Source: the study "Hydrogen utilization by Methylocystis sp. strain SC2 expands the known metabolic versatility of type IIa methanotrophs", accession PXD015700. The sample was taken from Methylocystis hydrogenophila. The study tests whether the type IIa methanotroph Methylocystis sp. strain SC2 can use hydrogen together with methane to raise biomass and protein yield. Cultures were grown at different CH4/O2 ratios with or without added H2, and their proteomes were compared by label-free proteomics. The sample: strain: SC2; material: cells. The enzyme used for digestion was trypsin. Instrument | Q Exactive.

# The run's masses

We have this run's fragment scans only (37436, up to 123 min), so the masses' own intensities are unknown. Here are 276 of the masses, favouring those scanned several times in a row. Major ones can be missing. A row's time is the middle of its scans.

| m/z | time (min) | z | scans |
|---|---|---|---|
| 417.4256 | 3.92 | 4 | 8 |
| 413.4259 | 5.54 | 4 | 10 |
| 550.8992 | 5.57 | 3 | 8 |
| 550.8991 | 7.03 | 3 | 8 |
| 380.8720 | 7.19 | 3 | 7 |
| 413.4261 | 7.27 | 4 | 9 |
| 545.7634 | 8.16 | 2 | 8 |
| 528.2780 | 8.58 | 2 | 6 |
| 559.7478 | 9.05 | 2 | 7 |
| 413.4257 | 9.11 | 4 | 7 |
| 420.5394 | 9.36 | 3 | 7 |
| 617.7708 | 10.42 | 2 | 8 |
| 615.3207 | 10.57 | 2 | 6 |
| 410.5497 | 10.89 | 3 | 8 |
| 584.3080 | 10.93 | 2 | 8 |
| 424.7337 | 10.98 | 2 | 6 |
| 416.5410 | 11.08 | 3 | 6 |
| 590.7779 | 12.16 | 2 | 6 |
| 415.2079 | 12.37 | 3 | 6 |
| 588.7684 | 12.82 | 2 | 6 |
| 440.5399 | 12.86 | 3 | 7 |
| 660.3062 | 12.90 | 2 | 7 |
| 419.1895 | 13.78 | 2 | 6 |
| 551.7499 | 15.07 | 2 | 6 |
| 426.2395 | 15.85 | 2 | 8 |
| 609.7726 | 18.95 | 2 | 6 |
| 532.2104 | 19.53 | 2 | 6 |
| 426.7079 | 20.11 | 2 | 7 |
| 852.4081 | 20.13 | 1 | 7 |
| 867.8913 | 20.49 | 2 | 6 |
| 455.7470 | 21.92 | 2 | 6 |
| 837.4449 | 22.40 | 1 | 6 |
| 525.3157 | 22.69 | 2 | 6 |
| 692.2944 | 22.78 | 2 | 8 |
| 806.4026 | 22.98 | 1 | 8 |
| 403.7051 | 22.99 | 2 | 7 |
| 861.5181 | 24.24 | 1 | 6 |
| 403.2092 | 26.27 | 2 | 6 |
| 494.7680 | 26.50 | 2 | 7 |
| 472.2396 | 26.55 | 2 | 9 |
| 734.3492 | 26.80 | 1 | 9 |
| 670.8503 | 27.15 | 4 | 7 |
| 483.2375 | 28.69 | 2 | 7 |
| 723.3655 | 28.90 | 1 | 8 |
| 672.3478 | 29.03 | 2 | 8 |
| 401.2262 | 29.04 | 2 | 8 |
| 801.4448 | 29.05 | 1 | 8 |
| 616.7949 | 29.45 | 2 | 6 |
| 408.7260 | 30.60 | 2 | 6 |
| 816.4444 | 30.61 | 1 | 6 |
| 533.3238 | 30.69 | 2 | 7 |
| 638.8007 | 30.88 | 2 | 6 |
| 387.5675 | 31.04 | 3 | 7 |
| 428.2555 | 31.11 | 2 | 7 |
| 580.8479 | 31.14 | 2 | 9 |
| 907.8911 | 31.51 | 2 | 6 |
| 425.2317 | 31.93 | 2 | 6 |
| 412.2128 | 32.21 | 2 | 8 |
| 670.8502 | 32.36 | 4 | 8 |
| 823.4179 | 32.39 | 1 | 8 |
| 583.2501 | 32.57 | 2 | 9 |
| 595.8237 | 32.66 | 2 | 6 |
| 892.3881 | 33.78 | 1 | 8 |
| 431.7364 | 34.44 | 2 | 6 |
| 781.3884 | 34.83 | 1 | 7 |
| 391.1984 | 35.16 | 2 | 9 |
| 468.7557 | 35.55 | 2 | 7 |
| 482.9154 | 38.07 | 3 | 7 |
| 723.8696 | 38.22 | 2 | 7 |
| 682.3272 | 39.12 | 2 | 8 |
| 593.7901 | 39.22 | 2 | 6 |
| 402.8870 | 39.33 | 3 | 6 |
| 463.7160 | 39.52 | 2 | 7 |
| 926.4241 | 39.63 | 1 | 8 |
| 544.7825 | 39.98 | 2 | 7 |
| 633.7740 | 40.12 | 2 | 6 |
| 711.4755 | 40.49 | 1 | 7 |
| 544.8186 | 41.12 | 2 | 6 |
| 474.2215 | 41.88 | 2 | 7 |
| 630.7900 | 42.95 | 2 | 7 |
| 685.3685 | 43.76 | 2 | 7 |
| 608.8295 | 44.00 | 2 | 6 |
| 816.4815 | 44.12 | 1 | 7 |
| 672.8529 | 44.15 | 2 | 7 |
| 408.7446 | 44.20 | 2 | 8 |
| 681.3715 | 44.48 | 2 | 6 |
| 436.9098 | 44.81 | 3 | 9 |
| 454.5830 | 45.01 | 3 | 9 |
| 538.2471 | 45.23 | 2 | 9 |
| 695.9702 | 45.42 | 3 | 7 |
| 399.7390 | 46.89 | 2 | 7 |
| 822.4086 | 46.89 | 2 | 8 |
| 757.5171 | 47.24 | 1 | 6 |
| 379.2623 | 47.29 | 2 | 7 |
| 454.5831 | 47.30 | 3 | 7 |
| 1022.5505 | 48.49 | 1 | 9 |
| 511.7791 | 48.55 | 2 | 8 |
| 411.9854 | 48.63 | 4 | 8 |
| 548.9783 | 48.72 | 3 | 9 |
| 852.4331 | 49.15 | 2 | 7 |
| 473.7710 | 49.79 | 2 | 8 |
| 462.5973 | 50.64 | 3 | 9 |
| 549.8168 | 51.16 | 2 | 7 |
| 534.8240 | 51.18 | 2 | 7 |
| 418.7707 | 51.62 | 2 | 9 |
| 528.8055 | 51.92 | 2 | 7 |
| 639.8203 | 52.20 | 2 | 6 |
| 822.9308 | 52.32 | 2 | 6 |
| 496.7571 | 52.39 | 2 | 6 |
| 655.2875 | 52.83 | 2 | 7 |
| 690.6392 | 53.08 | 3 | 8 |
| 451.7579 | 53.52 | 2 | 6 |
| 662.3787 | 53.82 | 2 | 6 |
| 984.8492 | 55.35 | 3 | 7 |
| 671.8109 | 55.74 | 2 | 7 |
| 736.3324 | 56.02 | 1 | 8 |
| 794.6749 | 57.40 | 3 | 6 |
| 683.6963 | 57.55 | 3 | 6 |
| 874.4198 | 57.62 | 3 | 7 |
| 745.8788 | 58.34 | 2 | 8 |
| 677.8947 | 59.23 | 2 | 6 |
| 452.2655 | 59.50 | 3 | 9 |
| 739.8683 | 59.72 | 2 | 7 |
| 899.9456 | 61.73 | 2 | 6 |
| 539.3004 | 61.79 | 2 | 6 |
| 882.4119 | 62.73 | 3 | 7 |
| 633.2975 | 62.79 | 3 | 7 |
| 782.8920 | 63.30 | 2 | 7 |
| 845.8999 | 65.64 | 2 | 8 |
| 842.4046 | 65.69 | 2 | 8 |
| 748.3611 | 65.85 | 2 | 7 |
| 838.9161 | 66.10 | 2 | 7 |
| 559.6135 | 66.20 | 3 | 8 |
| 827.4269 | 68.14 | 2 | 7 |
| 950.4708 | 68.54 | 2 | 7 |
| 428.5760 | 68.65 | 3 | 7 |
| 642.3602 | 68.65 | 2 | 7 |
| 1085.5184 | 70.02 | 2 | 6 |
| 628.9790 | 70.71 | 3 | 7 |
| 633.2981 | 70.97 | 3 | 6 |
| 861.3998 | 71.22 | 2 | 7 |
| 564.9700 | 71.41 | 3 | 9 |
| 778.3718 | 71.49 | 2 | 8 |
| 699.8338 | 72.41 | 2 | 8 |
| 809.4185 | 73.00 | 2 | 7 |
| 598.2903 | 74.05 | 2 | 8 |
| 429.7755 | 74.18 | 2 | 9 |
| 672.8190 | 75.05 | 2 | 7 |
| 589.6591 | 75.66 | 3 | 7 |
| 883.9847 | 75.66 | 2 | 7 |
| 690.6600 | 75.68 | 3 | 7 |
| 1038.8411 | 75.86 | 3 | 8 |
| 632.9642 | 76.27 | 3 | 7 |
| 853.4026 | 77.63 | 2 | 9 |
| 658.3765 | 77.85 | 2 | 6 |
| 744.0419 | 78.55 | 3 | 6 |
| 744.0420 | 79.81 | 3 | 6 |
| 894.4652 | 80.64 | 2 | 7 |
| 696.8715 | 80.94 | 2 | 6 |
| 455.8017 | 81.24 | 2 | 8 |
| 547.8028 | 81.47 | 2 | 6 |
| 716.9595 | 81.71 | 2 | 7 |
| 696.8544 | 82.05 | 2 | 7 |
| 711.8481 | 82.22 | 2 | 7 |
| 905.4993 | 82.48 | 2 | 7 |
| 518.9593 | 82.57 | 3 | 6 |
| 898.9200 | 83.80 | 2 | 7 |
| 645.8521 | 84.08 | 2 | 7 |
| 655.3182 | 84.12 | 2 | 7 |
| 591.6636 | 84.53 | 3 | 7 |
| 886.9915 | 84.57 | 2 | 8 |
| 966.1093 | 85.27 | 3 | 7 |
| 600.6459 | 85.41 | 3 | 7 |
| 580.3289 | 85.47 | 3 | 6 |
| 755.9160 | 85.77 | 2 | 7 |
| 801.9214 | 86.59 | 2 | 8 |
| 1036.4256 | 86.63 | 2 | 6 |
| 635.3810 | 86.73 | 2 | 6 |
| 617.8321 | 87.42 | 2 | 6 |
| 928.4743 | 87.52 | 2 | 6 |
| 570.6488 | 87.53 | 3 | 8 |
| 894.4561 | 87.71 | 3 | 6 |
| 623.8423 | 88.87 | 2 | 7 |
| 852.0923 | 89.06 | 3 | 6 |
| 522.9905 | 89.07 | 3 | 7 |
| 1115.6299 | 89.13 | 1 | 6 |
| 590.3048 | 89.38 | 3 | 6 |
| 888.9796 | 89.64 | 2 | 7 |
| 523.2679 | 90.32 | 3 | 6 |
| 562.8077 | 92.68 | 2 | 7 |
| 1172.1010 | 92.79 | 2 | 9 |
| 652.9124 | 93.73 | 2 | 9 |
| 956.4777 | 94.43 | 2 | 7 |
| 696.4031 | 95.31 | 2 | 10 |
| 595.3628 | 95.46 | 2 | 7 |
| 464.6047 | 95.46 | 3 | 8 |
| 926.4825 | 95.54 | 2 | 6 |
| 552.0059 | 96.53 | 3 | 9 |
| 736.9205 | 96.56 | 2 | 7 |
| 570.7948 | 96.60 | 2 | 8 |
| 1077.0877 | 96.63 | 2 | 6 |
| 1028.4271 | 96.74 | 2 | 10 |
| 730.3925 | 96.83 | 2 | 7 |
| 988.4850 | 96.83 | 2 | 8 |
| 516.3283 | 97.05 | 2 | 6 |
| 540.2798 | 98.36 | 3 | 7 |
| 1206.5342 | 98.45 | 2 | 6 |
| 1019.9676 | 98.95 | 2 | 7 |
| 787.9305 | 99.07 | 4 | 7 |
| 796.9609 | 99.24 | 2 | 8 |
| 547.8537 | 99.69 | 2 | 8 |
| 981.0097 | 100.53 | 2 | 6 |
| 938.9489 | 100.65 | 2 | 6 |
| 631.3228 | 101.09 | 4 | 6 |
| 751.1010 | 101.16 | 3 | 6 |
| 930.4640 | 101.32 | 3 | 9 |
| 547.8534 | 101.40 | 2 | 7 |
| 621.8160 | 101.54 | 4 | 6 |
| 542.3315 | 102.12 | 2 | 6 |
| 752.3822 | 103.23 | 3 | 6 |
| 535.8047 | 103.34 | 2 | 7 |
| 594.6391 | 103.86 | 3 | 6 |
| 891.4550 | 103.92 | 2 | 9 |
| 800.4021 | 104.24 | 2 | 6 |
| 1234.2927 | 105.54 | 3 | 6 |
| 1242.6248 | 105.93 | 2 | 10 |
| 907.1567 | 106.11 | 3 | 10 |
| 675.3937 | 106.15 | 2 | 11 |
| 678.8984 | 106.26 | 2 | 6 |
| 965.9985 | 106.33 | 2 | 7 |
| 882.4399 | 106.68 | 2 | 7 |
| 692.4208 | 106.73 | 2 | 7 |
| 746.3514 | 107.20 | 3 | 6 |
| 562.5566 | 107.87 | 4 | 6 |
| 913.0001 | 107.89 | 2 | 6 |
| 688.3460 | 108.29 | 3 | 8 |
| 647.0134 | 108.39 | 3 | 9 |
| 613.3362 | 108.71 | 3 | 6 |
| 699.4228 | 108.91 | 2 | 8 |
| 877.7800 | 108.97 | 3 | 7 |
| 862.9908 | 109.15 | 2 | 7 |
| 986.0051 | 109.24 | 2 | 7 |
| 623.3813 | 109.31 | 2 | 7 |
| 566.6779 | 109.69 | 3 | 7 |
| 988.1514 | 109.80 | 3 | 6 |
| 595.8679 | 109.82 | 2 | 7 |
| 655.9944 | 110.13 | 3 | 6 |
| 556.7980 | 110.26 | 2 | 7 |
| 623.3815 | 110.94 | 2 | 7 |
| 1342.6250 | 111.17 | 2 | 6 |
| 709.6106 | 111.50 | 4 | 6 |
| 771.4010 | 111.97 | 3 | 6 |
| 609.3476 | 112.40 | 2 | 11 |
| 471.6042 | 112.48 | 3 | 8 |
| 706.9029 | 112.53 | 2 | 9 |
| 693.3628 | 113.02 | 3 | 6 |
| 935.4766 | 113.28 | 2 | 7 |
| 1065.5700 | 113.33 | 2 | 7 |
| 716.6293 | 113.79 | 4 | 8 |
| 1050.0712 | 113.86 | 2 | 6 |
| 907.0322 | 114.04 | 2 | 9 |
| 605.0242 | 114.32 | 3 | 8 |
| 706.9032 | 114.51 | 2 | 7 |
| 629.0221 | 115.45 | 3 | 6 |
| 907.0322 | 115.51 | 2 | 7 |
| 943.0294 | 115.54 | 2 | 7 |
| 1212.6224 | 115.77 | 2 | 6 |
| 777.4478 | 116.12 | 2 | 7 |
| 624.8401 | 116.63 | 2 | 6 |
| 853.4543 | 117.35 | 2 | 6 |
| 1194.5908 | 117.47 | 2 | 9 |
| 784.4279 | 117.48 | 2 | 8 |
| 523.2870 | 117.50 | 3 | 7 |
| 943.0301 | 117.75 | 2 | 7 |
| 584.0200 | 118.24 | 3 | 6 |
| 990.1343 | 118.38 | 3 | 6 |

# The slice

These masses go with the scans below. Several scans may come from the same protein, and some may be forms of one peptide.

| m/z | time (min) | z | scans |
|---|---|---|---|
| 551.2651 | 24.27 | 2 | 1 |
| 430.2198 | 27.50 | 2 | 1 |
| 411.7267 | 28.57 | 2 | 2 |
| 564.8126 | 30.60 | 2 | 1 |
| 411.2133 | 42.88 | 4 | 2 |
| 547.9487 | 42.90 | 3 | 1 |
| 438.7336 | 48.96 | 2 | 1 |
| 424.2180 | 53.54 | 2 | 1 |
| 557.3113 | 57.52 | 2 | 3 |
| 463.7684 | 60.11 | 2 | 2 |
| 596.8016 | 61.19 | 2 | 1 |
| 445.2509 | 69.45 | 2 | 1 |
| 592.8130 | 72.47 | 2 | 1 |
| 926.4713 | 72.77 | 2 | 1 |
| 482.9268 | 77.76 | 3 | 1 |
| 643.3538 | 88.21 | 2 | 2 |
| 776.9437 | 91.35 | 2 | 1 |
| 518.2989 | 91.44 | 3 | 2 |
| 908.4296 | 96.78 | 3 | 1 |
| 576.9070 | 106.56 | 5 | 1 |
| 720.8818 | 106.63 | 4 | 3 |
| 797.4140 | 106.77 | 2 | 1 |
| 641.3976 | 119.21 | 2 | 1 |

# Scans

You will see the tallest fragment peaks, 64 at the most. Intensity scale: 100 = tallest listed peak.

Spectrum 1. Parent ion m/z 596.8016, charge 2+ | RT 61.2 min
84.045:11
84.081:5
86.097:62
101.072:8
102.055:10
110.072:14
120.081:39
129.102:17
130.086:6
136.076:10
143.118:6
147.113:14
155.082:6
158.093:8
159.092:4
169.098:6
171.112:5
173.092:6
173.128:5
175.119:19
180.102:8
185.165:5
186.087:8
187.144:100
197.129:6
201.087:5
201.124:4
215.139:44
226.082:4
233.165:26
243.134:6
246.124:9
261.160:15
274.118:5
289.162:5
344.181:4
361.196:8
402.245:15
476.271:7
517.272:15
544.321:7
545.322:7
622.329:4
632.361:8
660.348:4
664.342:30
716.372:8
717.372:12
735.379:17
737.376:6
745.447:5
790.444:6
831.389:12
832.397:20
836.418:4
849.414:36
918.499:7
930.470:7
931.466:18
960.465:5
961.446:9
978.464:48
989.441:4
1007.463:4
Annotation:
175.119	y1
289.162	y2
402.245	y3
517.272	y4
664.342	y5
735.379	y6
849.414	y7
978.464	y8
215.139	b2
344.181	b3
158.093	y1-NH3
717.372	y6-H2O
832.397	y7-NH3
961.446	y8-NH3
197.129	b2-H2O
187.144	a2
186.087	internal NA
243.134	internal LE
84.045	imm E-H2O
86.097	imm L/I
102.055	imm E
120.081	imm F
Proposed peptide: TLENAFDLNR (0.99)
From: DNA polymerase III subunit gamma/tau (dnaX, A0A3G8M843, Methylocystis rosea)

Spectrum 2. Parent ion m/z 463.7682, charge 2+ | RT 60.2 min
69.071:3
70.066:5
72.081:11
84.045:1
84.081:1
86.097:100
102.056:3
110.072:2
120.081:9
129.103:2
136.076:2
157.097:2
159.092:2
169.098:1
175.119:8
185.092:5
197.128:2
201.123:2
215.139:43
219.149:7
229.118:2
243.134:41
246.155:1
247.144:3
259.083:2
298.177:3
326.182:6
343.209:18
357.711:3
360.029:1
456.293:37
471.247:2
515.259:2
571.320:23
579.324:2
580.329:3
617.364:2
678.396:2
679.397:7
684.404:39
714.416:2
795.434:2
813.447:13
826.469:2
Annotation:
175.119	y1
246.155	y2
343.209	y3
456.293	y4
571.320	y5
684.404	y6
813.447	y7
243.134	b2
471.247	b4
326.182	y3-NH3
795.434	y7-H2O
215.139	a2
169.098	internal PA
201.123	internal ID-CO
229.118	internal ID
70.066	imm P
84.045	imm E-H2O
86.097	imm L/I
102.056	imm E
Proposed peptide: IEIDIPAR (0.99)
From: Dihydroxy-acid dehydratase (ilvD, A0ABX6EFF4, Methylocystis rosea)

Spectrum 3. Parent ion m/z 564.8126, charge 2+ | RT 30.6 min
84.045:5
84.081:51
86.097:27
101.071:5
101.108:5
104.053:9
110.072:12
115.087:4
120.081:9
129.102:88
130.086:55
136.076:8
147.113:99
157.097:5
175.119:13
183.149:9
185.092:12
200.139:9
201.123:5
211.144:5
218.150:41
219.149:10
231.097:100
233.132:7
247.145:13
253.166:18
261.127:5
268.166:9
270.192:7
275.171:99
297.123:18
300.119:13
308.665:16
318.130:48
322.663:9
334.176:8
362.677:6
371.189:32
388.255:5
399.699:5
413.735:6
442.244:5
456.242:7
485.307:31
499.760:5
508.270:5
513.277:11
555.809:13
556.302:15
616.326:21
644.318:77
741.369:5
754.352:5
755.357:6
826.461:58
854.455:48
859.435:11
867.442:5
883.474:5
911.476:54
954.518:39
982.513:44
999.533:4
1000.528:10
Annotation:
147.113	y1
218.150	y2
275.171	y3
388.255	y4
485.307	y5
859.435	y8
508.270	y9^2
270.192	b2
513.277	b4
644.318	b5
322.663	b5^2
741.369	b6
371.189	b6^2
854.455	b7
911.476	b8
456.242	b8^2
982.513	b9
129.102	y1-H2O
130.086	y1-NH3
200.139	y2-H2O
201.123	y2-NH3
499.760	y9-NH3^2
253.166	b2-NH3
362.677	b6-NH3^2
616.326	a5
826.461	a7
954.518	a9
555.809	precursor-H2O^2
556.302	precursor-NH3^2
183.149	internal PI-CO
211.144	internal PI
268.166	internal PIG
84.045	imm E-H2O
84.081	imm K-NH3
86.097	imm L/I
101.108	imm K
104.053	imm M
Proposed peptide: LRENMPIGAK (0.99)
From: Large ribosomal subunit protein uL5 (rplE, A0ABX6EKJ4, Methylocystis rosea)

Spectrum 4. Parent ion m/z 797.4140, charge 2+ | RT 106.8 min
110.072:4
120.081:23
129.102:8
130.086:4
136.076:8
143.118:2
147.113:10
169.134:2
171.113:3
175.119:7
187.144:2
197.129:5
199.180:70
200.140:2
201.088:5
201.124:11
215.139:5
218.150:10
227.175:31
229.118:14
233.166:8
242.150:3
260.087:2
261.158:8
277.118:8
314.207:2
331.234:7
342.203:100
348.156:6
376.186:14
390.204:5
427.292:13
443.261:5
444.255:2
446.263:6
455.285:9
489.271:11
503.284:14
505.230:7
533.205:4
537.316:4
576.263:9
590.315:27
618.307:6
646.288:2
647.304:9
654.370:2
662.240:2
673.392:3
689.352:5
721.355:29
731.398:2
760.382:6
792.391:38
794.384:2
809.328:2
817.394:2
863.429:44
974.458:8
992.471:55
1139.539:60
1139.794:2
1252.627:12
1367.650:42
Annotation:
147.113	y1
218.150	y2
331.234	y3
446.263	y4
503.284	y5
590.315	y6
721.355	y7
792.391	y8
863.429	y9
992.471	y10
1139.539	y11
1252.627	y12
1367.650	y13
227.175	b2
342.203	b3
455.285	b4
731.398	b6
129.102	y1-H2O
130.086	y1-NH3
200.140	y2-H2O
201.124	y2-NH3
974.458	y10-H2O
618.307	y12-NH3^2
199.180	a2
314.207	a3
427.292	a4
201.088	internal EA
229.118	internal ID
233.166	internal LF-CO
260.087	internal SGD
261.158	internal LF
277.118	internal FE
348.156	internal FEA
376.186	internal DLF
390.204	internal LFE
489.271	internal IDLF
505.230	internal DLFE
120.081	imm F
Proposed peptide: IIDLFEAAMSGDIAK (0.99)
From: DNA polymerase III subunit gamma/tau (dnaX, A0A3G8M843, Methylocystis rosea)

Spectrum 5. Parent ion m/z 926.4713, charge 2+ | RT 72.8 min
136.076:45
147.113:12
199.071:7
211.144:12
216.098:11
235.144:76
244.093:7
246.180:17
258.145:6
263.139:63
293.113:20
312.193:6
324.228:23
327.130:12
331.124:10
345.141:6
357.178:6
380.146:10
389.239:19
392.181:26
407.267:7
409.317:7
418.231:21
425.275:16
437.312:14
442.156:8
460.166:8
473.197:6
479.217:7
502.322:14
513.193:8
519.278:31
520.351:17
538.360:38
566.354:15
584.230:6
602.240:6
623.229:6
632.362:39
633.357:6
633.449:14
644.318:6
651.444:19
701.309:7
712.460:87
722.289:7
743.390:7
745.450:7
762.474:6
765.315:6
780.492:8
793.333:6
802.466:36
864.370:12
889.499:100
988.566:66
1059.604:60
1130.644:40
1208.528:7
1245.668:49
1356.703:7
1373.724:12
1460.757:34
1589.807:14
Annotation:
147.113	y1
246.180	y2
418.231	y4
519.278	y5
632.362	y6
745.450	y7
802.466	y8
889.499	y9
988.566	y10
1059.604	y11
1130.644	y12
1245.668	y13
1373.724	y14
1460.757	y15
1589.807	y16
263.139	b2
392.181	b3
479.217	b4
793.333	b7
864.370	b8
1356.703	y14-NH3
235.144	a2
216.098	internal SQ
244.093	internal QD
258.145	internal AVS
293.113	internal YE
327.130	internal ESQ-H2O
331.124	internal SQD
345.141	internal ESQ
357.178	internal DAAV
380.146	internal YES
460.166	internal ESQD
136.076	imm Y
Proposed peptide: VYESQDAAVSGILTGDVK (0.99)
From: Dihydroxy-acid dehydratase (ilvD, A0ABX6EFF4, Methylocystis rosea)

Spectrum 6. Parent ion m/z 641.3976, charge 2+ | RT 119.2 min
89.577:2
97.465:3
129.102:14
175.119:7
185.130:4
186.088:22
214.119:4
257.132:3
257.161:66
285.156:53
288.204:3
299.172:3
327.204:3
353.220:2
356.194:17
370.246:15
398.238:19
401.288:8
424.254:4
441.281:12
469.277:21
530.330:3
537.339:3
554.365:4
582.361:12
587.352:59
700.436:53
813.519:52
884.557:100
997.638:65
Annotation:
175.119	y1
288.204	y2
401.288	y3
530.330	y4
587.352	y5
700.436	y6
813.519	y7
884.557	y8
997.638	y9
186.088	b3
285.156	b4
398.238	b5
469.277	b6
582.361	b7
257.161	a4
370.246	a5
441.281	a6
554.365	a7
185.130	internal IA
214.119	internal GGV
327.204	internal GGVI
Proposed peptide: AGGVIAILGELLR (0.99)
From: a variant or close relative of Dihydroxy-acid dehydratase (ilvD, A0ABX6EFF4, Methylocystis rosea)

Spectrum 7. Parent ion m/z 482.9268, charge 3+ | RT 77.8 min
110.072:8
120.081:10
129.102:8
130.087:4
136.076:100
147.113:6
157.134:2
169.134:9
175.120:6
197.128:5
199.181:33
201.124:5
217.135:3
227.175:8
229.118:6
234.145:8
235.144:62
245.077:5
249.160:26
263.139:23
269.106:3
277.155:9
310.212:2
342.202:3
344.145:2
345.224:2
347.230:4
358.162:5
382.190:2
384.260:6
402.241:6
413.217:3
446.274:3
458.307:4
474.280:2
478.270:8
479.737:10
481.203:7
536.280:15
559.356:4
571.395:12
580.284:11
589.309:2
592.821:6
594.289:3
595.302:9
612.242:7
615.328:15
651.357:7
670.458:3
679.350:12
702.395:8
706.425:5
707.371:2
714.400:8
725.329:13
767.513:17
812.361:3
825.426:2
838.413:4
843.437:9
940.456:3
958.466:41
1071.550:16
Annotation:
147.113	y1
234.145	y2
347.230	y3
478.270	y4
615.328	y5
714.400	y6
843.437	y7
958.466	y8
479.737	y8^2
1071.550	y9
536.280	y9^2
592.821	y10^2
263.139	b2
129.102	y1-H2O
130.087	y1-NH3
825.426	y7-H2O
413.217	y7-H2O^2
940.456	y8-H2O
235.144	a2
199.181	internal II-CO
201.124	internal LS
227.175	internal II
229.118	internal ID
245.077	internal DE
249.160	internal YI-CO
269.106	internal HM
277.155	internal YI
342.202	internal IID
344.145	internal DEV
358.162	internal IDE
382.190	internal HML
481.203	internal DEVH
110.072	imm H
136.076	imm Y
Proposed peptide: VYIIDEVHMLSK (0.99)
From: DNA polymerase III subunit gamma/tau (dnaX, A0A3G8M843, Methylocystis rosea)

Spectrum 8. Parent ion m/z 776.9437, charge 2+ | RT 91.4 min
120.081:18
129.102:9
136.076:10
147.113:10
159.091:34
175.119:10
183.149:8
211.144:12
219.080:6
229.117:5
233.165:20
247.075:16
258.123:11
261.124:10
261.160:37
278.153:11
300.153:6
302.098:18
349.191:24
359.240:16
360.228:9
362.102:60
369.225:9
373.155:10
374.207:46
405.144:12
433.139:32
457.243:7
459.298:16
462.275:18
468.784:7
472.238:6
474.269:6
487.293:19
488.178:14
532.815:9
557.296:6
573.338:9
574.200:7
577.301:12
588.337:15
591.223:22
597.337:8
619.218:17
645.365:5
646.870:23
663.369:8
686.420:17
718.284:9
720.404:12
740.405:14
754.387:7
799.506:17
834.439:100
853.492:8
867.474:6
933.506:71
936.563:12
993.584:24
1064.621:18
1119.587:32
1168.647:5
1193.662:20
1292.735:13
Annotation:
175.119	y1
359.240	y3
474.269	y4
573.338	y5
686.420	y6
799.506	y7
936.563	y8
468.784	y8^2
993.584	y9
1064.621	y10
532.815	y10^2
1193.662	y11
597.337	y11^2
1292.735	y12
646.870	y12^2
720.404	y13^2
261.160	b2
360.228	b3
754.387	b7
867.474	b8
457.243	y4-NH3
645.365	b12-H2O^2
233.165	a2
300.153	internal VEA
120.081	imm F
Proposed peptide: LFVEAGHLIVDLAR (0.99)
From: Dihydroxy-acid dehydratase (ilvD, A0ABX6EFF4, Methylocystis rosea)
Probably co-isolated: MDDAWVGSIDIAMK (2+, m/z 776.36): y1 147.113, b2 247.075, y2 278.153, y3 349.191, b3 362.102, b4 433.139, y4 462.275, y5 577.301, b5 619.218, b6 718.284, y8 834.439, y9 933.506, y10 1119.587

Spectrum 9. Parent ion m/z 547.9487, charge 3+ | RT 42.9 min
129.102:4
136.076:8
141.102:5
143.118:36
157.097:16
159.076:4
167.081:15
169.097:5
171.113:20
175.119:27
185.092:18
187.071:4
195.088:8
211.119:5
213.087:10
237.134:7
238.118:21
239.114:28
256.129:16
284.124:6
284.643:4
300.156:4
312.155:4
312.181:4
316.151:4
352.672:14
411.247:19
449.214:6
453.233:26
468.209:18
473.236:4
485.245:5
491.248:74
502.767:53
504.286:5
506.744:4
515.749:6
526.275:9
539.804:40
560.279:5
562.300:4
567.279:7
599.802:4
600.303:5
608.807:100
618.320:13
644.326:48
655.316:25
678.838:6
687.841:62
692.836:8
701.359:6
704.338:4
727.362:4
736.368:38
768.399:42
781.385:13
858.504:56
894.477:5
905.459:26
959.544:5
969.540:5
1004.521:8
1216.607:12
Annotation:
175.119	y1
312.181	y2
411.247	y3
526.275	y4
655.316	y5
768.399	y6
905.459	y7
453.233	y7^2
1004.521	y8
502.767	y8^2
560.279	y9^2
1216.607	y10
608.807	y10^2
644.326	y11^2
687.841	y12^2
736.368	y13^2
491.248	y13^3
171.113	b2
599.802	y10-H2O^2
678.838	y12-H2O^2
727.362	y13-H2O^2
143.118	a2
141.102	internal AP-CO
157.097	internal PS-CO
159.076	internal SA
167.081	internal PS-H2O
169.097	internal AP
185.092	internal PS
213.087	internal PD
237.134	internal VH
238.118	internal APS-H2O
256.129	internal APS
284.124	internal APD
312.155	internal PDV
449.214	internal PDVH
468.209	internal PSAPD
562.300	internal PDVHL
567.279	internal PSAPDV
600.303	y10-H2O^2+i
Proposed peptide: VAPSAPDVHLEDVHR (0.99)
From: Dihydroxy-acid dehydratase (ilvD, A0ABX6EFF4, Methylocystis rosea)

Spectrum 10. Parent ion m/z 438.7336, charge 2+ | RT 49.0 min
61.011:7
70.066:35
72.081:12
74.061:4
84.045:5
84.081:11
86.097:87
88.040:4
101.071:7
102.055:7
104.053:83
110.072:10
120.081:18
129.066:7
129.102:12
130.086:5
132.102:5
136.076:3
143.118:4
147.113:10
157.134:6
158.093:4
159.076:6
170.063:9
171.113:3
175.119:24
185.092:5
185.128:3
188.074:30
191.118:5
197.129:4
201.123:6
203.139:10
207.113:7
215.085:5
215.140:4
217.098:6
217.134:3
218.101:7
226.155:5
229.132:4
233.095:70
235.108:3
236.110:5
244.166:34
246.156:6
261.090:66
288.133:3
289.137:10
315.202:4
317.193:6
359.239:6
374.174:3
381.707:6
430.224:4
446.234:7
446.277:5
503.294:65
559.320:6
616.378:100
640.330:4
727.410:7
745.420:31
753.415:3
Annotation:
175.119	y1
246.156	y2
359.239	y3
503.294	y5
616.378	y6
745.420	y7
261.090	b2
374.174	b3
158.093	y1-NH3
229.132	y2-NH3
727.410	y7-H2O
233.095	a2
430.224	precursor-NH3^2
143.118	internal LG-CO
157.134	internal LA-CO
171.113	internal LG
185.128	internal LA
201.123	internal SL
84.045	imm E-H2O
86.097	imm L/I
102.055	imm E
104.053	imm M
Proposed peptide: MELGSLAR (0.99)
From: biotin--[biotin carboxyl-carrier protein] ligase (EHO51_00595, A0A3G8M0E6, Methylocystis rosea)

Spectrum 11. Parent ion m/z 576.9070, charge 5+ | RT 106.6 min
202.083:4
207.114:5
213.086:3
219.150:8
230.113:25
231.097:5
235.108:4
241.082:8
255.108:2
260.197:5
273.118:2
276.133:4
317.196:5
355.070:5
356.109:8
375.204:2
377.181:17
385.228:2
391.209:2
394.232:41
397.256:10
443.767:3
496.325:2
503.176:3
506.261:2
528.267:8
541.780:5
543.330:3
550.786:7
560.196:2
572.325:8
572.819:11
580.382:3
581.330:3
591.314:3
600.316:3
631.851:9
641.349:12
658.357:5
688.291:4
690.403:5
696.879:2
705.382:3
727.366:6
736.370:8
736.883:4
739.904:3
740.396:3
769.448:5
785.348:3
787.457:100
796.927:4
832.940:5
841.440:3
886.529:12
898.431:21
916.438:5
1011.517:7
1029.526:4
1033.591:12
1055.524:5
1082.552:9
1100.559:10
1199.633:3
Annotation:
260.197	y2
397.256	y3
496.325	y4
317.196	y5^2
690.403	y6
787.457	y7
394.232	y7^2
886.529	y8
443.767	y8^2
1033.591	y9
581.330	y10^2
631.851	y11^2
705.382	y12^2
841.440	y15^2
916.438	b8
1029.526	b9
1100.559	b10
550.786	b10^2
1199.633	b11
600.316	b11^2
736.370	b14^2
572.819	y10-NH3^2
696.879	y12-NH3^2
739.904	y13-H2O^2
740.396	y13-NH3^2
796.927	y14-H2O^2
832.940	y15-NH3^2
241.082	b2-H2O
356.109	b3-H2O
503.176	b4-H2O
560.196	b5-H2O
688.291	b6-H2O
785.348	b7-H2O
898.431	b8-H2O
1011.517	b9-H2O
506.261	b9-H2O^2
1082.552	b10-H2O
541.780	b10-H2O^2
591.314	b11-H2O^2
727.366	b14-H2O^2
231.097	a2
202.083	internal NS
207.114	internal SF-CO
230.113	internal TQ
235.108	internal SF
255.108	internal ANS-H2O
273.118	internal ANS
276.133	internal QF
375.204	internal QFV
377.181	internal FTQ
391.209	internal VPGH
528.267	internal PGHVH
641.349	internal PGHVHL
Proposed peptide: EEDFGKPIIAVANSFTQFVPGHVHLK (0.99)
From: Dihydroxy-acid dehydratase (ilvD, A0ABX6EFF4, Methylocystis rosea)

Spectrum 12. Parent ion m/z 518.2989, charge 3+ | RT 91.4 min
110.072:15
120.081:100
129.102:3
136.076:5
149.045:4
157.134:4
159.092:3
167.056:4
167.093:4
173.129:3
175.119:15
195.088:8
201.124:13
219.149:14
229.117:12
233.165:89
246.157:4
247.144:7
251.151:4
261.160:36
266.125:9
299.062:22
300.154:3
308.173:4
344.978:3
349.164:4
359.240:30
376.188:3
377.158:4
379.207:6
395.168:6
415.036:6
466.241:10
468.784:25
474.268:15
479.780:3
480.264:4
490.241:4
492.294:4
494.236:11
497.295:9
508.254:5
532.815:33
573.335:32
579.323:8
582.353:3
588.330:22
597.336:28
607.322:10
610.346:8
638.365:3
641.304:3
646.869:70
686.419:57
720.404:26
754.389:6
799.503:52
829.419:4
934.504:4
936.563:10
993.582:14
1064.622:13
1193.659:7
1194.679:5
The same neutral mass as scan 8, at another charge and at about the same time. The peaks in common include that scan's y8^2, y9, y10, y10^2, y11, y11^2, y12^2 and y13^2.
Annotation:
175.119	y1
246.157	y2
359.240	y3
474.268	y4
573.335	y5
686.419	y6
799.503	y7
936.563	y8
468.784	y8^2
993.582	y9
497.295	y9^2
1064.622	y10
532.815	y10^2
1193.659	y11
597.336	y11^2
646.869	y12^2
720.404	y13^2
261.160	b2
754.389	b7
588.330	y11-H2O^2
233.165	a2
167.093	internal GH-CO
195.088	internal GH
201.124	internal VE-CO
219.149	internal FV-CO
229.117	internal VE
247.144	internal FV
251.151	internal HL
266.125	internal AGH
300.154	internal VEA
308.173	internal GHL
376.188	internal FVE
379.207	internal AGHL
395.168	internal EAGH
110.072	imm H
120.081	imm F
Proposed peptide: LFVEAGHLIVDLAR (0.99)
From: Dihydroxy-acid dehydratase (ilvD, A0ABX6EFF4, Methylocystis rosea)

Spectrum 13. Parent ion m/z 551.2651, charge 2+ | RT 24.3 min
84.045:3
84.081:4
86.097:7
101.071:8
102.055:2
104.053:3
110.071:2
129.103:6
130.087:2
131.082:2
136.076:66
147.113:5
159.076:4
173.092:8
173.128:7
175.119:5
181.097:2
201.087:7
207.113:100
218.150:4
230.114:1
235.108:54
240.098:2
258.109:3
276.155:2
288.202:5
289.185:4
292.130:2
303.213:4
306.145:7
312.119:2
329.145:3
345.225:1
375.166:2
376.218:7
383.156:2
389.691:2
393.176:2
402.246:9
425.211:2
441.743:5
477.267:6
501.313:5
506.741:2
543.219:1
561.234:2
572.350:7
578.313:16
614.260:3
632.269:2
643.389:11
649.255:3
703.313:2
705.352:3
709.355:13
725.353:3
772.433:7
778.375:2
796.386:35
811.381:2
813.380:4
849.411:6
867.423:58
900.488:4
Annotation:
147.113	y1
218.150	y2
289.185	y3
376.218	y4
477.267	y5
578.313	y6
709.355	y7
796.386	y8
867.423	y9
235.108	b2
306.145	b3
393.176	b4
129.103	y1-H2O
130.087	y1-NH3
778.375	y8-H2O
389.691	y8-H2O^2
849.411	y9-H2O
425.211	y9-H2O^2
506.741	y10-H2O^2
375.166	b4-H2O
207.113	a2
131.082	internal AS-CO
159.076	internal AS
230.114	internal SAA
84.081	imm K-NH3
104.053	imm M
136.076	imm Y
Proposed peptide: AYASMTTSAAK (0.99)
From: Dihydroxy-acid dehydratase (ilvD, A0ABX6EFF4, Methylocystis rosea)

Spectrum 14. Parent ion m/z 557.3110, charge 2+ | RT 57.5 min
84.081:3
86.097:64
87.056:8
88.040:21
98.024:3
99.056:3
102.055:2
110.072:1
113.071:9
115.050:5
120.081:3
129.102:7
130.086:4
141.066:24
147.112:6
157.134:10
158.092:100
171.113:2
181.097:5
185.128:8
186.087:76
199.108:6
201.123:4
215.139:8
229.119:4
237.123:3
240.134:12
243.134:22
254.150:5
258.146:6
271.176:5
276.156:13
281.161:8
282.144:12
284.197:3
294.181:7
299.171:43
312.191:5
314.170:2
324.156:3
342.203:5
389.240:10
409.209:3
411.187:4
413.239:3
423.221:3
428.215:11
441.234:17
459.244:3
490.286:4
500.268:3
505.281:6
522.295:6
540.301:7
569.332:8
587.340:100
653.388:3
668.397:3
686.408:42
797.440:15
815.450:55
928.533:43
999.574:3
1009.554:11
Annotation:
147.112	y1
276.156	y2
389.240	y3
490.286	y4
587.340	y5
686.408	y6
815.450	y7
928.533	y8
999.574	y9
186.087	b2
299.171	b3
428.215	b4
129.102	y1-H2O
130.086	y1-NH3
258.146	y2-H2O
569.332	y5-H2O
668.397	y6-H2O
797.440	y7-H2O
281.161	b3-H2O
282.144	b3-NH3
411.187	b4-NH3
87.056	a1
158.092	a2
271.176	a3
157.134	internal AL-CO
171.113	internal PT-CO
181.097	internal PT-H2O
185.128	internal AL
199.108	internal PT
201.123	internal EV-CO
215.139	internal TI
229.119	internal EV
243.134	internal LE
294.181	internal PTI-H2O
312.191	internal PTI
314.170	internal ALE
342.203	internal LEV
413.239	internal ALEV
441.234	internal PTIE
84.081	imm K-NH3
86.097	imm L/I
102.055	imm E
Proposed peptide: NALEVPTIEK (0.99)
From: Large ribosomal subunit protein uL5 (rplE, A0ABX6EKJ4, Methylocystis rosea)

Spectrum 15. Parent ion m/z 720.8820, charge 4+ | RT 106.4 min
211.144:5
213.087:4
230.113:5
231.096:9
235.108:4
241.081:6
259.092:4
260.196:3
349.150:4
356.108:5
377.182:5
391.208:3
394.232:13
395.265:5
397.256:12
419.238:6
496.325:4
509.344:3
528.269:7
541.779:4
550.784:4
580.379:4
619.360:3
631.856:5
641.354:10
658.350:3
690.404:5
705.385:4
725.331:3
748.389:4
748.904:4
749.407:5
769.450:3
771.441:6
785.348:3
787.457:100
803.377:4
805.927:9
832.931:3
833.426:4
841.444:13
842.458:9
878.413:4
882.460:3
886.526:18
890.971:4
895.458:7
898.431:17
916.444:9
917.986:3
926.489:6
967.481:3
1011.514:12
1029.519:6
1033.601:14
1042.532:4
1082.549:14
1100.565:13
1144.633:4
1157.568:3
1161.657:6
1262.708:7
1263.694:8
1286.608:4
Same neutral mass as scan 11, in a different charge state and at about the same time. Recurring here: scan 11's y6, y7, y7^2, y8, y9, y11^2, y12^2 and y15^2.
Annotation:
260.196	y2
397.256	y3
496.325	y4
690.404	y6
787.457	y7
394.232	y7^2
886.526	y8
1033.601	y9
1161.657	y10
1262.708	y11
631.856	y11^2
705.385	y12^2
748.904	y13^2
805.927	y14^2
841.444	y15^2
890.971	y16^2
926.489	y17^2
259.092	b2
916.444	b8
1029.519	b9
1100.565	b10
550.784	b10^2
1144.633	y10-NH3
832.931	y15-NH3^2
882.460	y16-NH3^2
917.986	y17-NH3^2
241.081	b2-H2O
356.108	b3-H2O
785.348	b7-H2O
898.431	b8-H2O
1011.514	b9-H2O
1082.549	b10-H2O
541.779	b10-H2O^2
231.096	a2
211.144	internal PI
230.113	internal TQ
235.108	internal SF
349.150	internal NSF
377.182	internal FTQ
391.208	internal VPGH
395.265	internal PIIA
528.269	internal PGHVH
641.354	internal PGHVHL
749.407	y13^2+i
833.426	y15-NH3^2+i
Proposed peptide: EEDFGKPIIAVANSFTQFVPGHVHLK (0.99)
From: Dihydroxy-acid dehydratase (ilvD, A0ABX6EFF4, Methylocystis rosea)

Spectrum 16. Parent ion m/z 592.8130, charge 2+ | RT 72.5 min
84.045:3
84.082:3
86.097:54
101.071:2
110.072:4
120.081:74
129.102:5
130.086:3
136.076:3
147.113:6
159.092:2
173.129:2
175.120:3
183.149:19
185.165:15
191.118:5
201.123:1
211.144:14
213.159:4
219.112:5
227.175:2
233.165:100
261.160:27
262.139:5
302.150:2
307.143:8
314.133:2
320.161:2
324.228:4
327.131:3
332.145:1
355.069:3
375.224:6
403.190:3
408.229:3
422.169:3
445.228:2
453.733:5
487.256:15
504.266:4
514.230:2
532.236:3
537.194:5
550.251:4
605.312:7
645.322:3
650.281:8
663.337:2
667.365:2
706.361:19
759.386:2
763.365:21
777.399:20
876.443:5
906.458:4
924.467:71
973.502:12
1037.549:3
Annotation:
147.113	y1
262.139	y2
375.224	y3
504.266	y4
605.312	y5
706.361	y6
777.399	y7
924.467	y8
1037.549	y9
261.160	b2
408.229	b3
129.102	y1-H2O
130.086	y1-NH3
759.386	y7-H2O
906.458	y8-H2O
453.733	y8-H2O^2
233.165	a2
191.118	internal FA-CO
219.112	internal FA
302.150	internal FAT-H2O
314.133	internal TTE-H2O
320.161	internal FAT
332.145	internal TTE
445.228	internal TTEI
84.045	imm E-H2O
84.082	imm K-NH3
86.097	imm L/I
120.081	imm F
Proposed peptide: FIFATTEIDK (0.99)
From: DNA polymerase III subunit gamma/tau (dnaX, A0A3G8M843, Methylocystis rosea)
Probably co-isolated: VIPIIIDDC(cam)K (2+, m/z 593.33): b2 213.159, y2 307.143, y3 422.169, y4 537.194, y5 650.281, y6 763.365, y8 973.502

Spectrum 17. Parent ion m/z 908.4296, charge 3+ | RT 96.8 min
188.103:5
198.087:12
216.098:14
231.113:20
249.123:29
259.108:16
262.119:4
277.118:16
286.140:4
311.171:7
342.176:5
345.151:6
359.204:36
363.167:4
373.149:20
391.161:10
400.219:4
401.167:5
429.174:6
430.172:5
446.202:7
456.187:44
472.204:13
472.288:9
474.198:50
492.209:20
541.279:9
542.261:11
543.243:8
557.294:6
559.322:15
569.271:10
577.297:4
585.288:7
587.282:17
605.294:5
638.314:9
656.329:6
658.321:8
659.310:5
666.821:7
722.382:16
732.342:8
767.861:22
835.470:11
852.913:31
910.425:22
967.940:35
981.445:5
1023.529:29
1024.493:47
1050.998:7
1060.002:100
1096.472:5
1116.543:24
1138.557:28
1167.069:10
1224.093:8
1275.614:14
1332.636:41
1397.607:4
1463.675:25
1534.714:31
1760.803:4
Annotation:
359.204	y3
472.288	y4
559.322	y5
722.382	y6
835.470	y7
1023.529	y9
1138.557	y10
1275.614	y11
638.314	y11^2
1332.636	y12
666.821	y12^2
1463.675	y13
732.342	y13^2
1534.714	y14
767.861	y14^2
852.913	y16^2
910.425	y17^2
967.940	y18^2
1060.002	y20^2
1116.543	y21^2
1167.069	y22^2
1224.093	y23^2
277.118	b2
391.161	b3
492.209	b4
605.294	b5
342.176	y3-NH3
1050.998	y20-H2O^2
259.108	b2-H2O
373.149	b3-H2O
474.198	b4-H2O
587.282	b5-H2O
658.321	b6-H2O
249.123	a2
363.167	a3
577.297	a5
188.103	internal NT-CO
198.087	internal NT-H2O
216.098	internal NT
262.119	internal FN
286.140	internal DGI
400.219	internal NTIA
401.167	internal IDDG
Proposed peptide: EFNTIAIDDGIAMGHDGMLYSLPSR (0.99)
From: Dihydroxy-acid dehydratase (ilvD, A0ABX6EFF4, Methylocystis rosea)

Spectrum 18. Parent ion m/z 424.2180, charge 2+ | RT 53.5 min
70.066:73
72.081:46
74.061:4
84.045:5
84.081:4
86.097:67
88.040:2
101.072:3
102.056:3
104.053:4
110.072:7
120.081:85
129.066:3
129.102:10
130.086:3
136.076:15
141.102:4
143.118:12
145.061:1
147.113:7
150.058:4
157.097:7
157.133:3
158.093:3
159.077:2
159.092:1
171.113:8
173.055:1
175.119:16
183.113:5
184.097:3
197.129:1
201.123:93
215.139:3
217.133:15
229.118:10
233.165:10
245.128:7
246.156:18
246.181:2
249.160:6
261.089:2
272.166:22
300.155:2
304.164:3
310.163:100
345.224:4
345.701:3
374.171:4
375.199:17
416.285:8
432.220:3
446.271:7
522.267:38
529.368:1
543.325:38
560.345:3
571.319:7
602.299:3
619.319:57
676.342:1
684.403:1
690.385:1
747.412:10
Annotation:
175.119	y1
246.156	y2
375.199	y3
522.267	y4
619.319	y5
310.163	y5^2
229.118	b2
158.093	y1-NH3
88.040	a1
201.123	a2
217.133	internal PF-CO
245.128	internal PF
374.171	internal PFE
70.066	imm P
84.045	imm E-H2O
86.097	imm L/I
102.056	imm E
120.081	imm F
Proposed peptide: DLPFEAR (0.85)
From: biotin--[biotin carboxyl-carrier protein] ligase (EHO51_00595, A0A3G8M0E6, Methylocystis rosea)

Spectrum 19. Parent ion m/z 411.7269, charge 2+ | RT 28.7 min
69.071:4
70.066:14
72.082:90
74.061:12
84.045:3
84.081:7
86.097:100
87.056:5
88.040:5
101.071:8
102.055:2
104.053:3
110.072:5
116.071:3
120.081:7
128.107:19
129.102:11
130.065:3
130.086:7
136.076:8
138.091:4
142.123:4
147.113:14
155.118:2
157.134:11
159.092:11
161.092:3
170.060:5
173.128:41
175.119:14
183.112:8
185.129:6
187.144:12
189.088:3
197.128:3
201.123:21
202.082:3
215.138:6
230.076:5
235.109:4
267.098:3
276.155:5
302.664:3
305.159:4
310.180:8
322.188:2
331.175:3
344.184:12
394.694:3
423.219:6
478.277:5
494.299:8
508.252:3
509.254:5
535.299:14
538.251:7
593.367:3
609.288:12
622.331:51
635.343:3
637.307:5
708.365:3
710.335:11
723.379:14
Annotation: -
Proposed peptide: no confident match

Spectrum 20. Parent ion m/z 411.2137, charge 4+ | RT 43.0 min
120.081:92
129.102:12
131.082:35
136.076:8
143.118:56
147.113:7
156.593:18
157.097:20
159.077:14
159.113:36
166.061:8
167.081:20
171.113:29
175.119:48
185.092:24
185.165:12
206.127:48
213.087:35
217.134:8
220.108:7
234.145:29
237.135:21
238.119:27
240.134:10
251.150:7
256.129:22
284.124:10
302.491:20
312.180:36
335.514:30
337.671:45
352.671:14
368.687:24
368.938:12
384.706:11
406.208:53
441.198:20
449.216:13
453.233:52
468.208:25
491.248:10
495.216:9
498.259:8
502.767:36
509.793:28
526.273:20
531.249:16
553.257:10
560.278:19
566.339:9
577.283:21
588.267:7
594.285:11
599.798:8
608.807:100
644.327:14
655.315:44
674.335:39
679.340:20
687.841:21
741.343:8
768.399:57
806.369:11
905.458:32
The same neutral mass as scan 9, at another charge and at about the same time. Shared peaks include that scan's y7, y7^2, y8^2, y9^2, y10^2, y11^2, y12^2 and y13^3.
Annotation:
175.119	y1
312.180	y2
156.593	y2^2
206.127	y3^2
526.273	y4
655.315	y5
768.399	y6
384.706	y6^2
905.458	y7
453.233	y7^2
302.491	y7^3
502.767	y8^2
335.514	y8^3
560.278	y9^2
608.807	y10^2
406.208	y10^3
644.327	y11^2
687.841	y12^2
491.248	y13^3
368.687	y13^4
171.113	b2
599.798	y10-H2O^2
143.118	a2
131.082	internal SA-CO
157.097	internal PS-CO
159.077	internal SA
167.081	internal PS-H2O
185.092	internal PS
213.087	internal PD
237.135	internal VH
238.119	internal APS-H2O
251.150	internal HL
256.129	internal APS
284.124	internal APD
449.216	internal PDVH
468.208	internal PSAPD
495.216	internal HLED
368.938	y13^4+i
Proposed peptide: VAPSAPDVHLEDVHR (0.99)
From: Dihydroxy-acid dehydratase (ilvD, A0ABX6EFF4, Methylocystis rosea)

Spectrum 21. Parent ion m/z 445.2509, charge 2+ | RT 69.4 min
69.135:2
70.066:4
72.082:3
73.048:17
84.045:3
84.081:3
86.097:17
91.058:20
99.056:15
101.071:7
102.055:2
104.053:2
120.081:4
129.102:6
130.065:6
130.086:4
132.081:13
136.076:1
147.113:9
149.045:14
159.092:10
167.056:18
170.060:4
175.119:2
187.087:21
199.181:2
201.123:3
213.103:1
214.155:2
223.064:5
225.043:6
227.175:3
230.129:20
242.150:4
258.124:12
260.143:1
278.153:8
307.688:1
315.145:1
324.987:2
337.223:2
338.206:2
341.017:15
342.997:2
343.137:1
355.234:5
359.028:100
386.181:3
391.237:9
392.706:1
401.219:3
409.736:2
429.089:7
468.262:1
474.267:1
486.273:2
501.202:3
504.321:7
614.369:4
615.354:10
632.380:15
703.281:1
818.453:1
Annotation:
147.113	y1
278.153	y2
391.237	y3
504.321	y4
632.380	y5
818.453	y6
409.736	y6^2
258.124	b2
386.181	b3
129.102	y1-H2O
130.086	y1-NH3
260.143	y2-H2O
615.354	y5-NH3
401.219	y6-NH3^2
230.129	a2
355.234	internal QIL
486.273	internal QILM
84.045	imm Q-NH3
84.081	imm K-NH3
86.097	imm L/I
101.071	imm Q
104.053	imm M
159.092	imm W
Proposed peptide: AWQILMK (0.99)
From: DNA polymerase III subunit gamma/tau (dnaX, A0A3G8M843, Methylocystis rosea)

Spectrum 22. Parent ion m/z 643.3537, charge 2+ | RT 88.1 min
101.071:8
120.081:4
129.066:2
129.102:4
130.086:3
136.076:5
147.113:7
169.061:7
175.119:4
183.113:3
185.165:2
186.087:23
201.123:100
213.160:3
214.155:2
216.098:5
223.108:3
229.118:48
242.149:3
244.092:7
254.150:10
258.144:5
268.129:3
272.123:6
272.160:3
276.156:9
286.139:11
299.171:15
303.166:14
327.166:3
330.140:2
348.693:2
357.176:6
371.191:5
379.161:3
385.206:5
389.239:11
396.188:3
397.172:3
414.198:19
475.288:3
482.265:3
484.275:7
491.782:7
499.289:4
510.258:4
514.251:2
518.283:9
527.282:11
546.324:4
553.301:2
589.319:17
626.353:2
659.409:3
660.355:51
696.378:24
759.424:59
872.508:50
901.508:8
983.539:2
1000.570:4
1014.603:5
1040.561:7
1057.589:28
Annotation:
147.113	y1
276.156	y2
389.239	y3
518.283	y4
589.319	y5
660.355	y6
759.424	y7
872.508	y8
1000.570	y9
1057.589	y10
229.118	b2
286.139	b3
414.198	b4
527.282	b5
626.353	b6
129.102	y1-H2O
130.086	y1-NH3
983.539	y9-NH3
491.782	y9-H2O^2
1040.561	y10-NH3
268.129	b3-H2O
396.188	b4-H2O
397.172	b4-NH3
510.258	b5-NH3
201.123	a2
258.144	a3
499.289	a5
185.165	internal LV-CO
186.087	internal GQ
213.160	internal LV
214.155	internal QL-CO
242.149	internal QL
272.123	internal AAE
299.171	internal LGQ
371.191	internal VAAE
385.206	internal AAEI
101.071	imm Q
Proposed peptide: DLGQLVAAEIEK (0.99)
From: Dihydroxy-acid dehydratase (ilvD, A0ABX6EFF4, Methylocystis rosea)

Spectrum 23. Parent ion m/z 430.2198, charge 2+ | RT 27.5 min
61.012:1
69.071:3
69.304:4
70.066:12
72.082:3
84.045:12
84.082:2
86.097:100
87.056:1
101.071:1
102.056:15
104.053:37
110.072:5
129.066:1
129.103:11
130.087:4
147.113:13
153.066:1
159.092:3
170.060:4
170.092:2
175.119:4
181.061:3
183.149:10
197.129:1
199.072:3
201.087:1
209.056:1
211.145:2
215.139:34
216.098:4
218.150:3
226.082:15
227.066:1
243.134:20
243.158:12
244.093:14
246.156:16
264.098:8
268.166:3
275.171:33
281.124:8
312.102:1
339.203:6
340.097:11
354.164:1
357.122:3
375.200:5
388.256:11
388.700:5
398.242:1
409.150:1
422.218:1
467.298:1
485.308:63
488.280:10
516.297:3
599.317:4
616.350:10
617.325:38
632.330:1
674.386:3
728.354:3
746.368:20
Relative to scan 3, the neutral mass is about 269.19 Da lighter. Recurring here: that scan's y1, y2, y3, y4 and y5. Moved by the same mass: scan 3's b4 to 244.093 (b2 here).
Annotation:
147.113	y1
218.150	y2
275.171	y3
388.256	y4
485.308	y5
243.158	y5^2
616.350	y6
244.093	b2
129.103	y1-H2O
130.087	y1-NH3
599.317	y6-NH3
226.082	b2-H2O
227.066	b2-NH3
357.122	b3-H2O
102.056	a1
216.098	a2
101.071	internal GA-CO
129.066	internal GA
183.149	internal PI-CO
211.145	internal PI
268.166	internal PIG
339.203	internal PIGA
70.066	imm P
84.045	imm E-H2O
84.082	imm K-NH3
86.097	imm L/I
87.056	imm N
104.053	imm M
Proposed peptide: ENMPIGAK (0.99)
From: Large ribosomal subunit protein uL5 (rplE, A0ABX6EKJ4, Methylocystis rosea)

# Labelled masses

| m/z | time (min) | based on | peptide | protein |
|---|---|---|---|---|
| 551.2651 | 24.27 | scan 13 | AYASMTTSAAK | ilvD |
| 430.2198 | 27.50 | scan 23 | ENMPIGAK | rplE |
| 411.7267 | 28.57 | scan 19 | not assigned | - |
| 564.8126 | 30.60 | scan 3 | LRENMPIGAK | rplE |
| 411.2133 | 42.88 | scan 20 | VAPSAPDVHLEDVHR | ilvD |
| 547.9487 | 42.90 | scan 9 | VAPSAPDVHLEDVHR | ilvD |
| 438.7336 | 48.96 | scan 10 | MELGSLAR | biotin--[biotin carboxyl-carrier protein] ligase (A0A3G8M0E6) |
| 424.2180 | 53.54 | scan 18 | DLPFEAR | biotin--[biotin carboxyl-carrier protein] ligase (A0A3G8M0E6) |
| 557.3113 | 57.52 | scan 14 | NALEVPTIEK | rplE |
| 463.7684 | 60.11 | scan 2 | IEIDIPAR | ilvD |
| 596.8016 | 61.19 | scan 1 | TLENAFDLNR | dnaX |
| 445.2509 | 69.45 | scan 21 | AWQILMK | dnaX |
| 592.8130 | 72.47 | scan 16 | FIFATTEIDK | dnaX |
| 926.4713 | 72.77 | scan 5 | VYESQDAAVSGILTGDVK | ilvD |
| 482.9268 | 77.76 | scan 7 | VYIIDEVHMLSK | dnaX |
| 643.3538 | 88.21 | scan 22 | DLGQLVAAEIEK | ilvD |
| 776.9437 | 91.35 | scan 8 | LFVEAGHLIVDLAR | ilvD |
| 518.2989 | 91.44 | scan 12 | LFVEAGHLIVDLAR | ilvD |
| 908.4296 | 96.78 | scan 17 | EFNTIAIDDGIAMGHDGMLYSLPSR | ilvD |
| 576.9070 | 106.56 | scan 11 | EEDFGKPIIAVANSFTQFVPGHVHLK | ilvD |
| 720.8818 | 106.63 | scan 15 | EEDFGKPIIAVANSFTQFVPGHVHLK | ilvD |
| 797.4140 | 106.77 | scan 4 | IIDLFEAAMSGDIAK | dnaX |
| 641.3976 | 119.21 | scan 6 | AGGVIAILGELLR | a variant or close relative of ilvD |

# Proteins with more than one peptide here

- Scans 1, 4, 7, 16 and 21: 5 peptides of DNA polymerase III subunit gamma/tau (dnaX, A0A3G8M843, Methylocystis rosea). These scans cover residues 57-66, 162-173, 192-201, 294-308 and 375-381 of its 625 residues.
- Scans 2, 5, 6, 8, 9, 11, 12, 13, 15, 17, 20 and 22: 9 peptides of Dihydroxy-acid dehydratase (ilvD, A0ABX6EFF4, Methylocystis rosea) or of its close relatives.
- Scans 3, 14 and 23: 3 peptides of Large ribosomal subunit protein uL5 (rplE, A0ABX6EKJ4, Methylocystis rosea). These scans cover residues 85-94 and 140-149 of its 240 residues.
- Scans 10 and 18: 2 peptides of biotin--[biotin carboxyl-carrier protein] ligase (EHO51_00595, A0A3G8M0E6, Methylocystis rosea). These scans cover residues 1-8 and 156-162 of its 267 residues.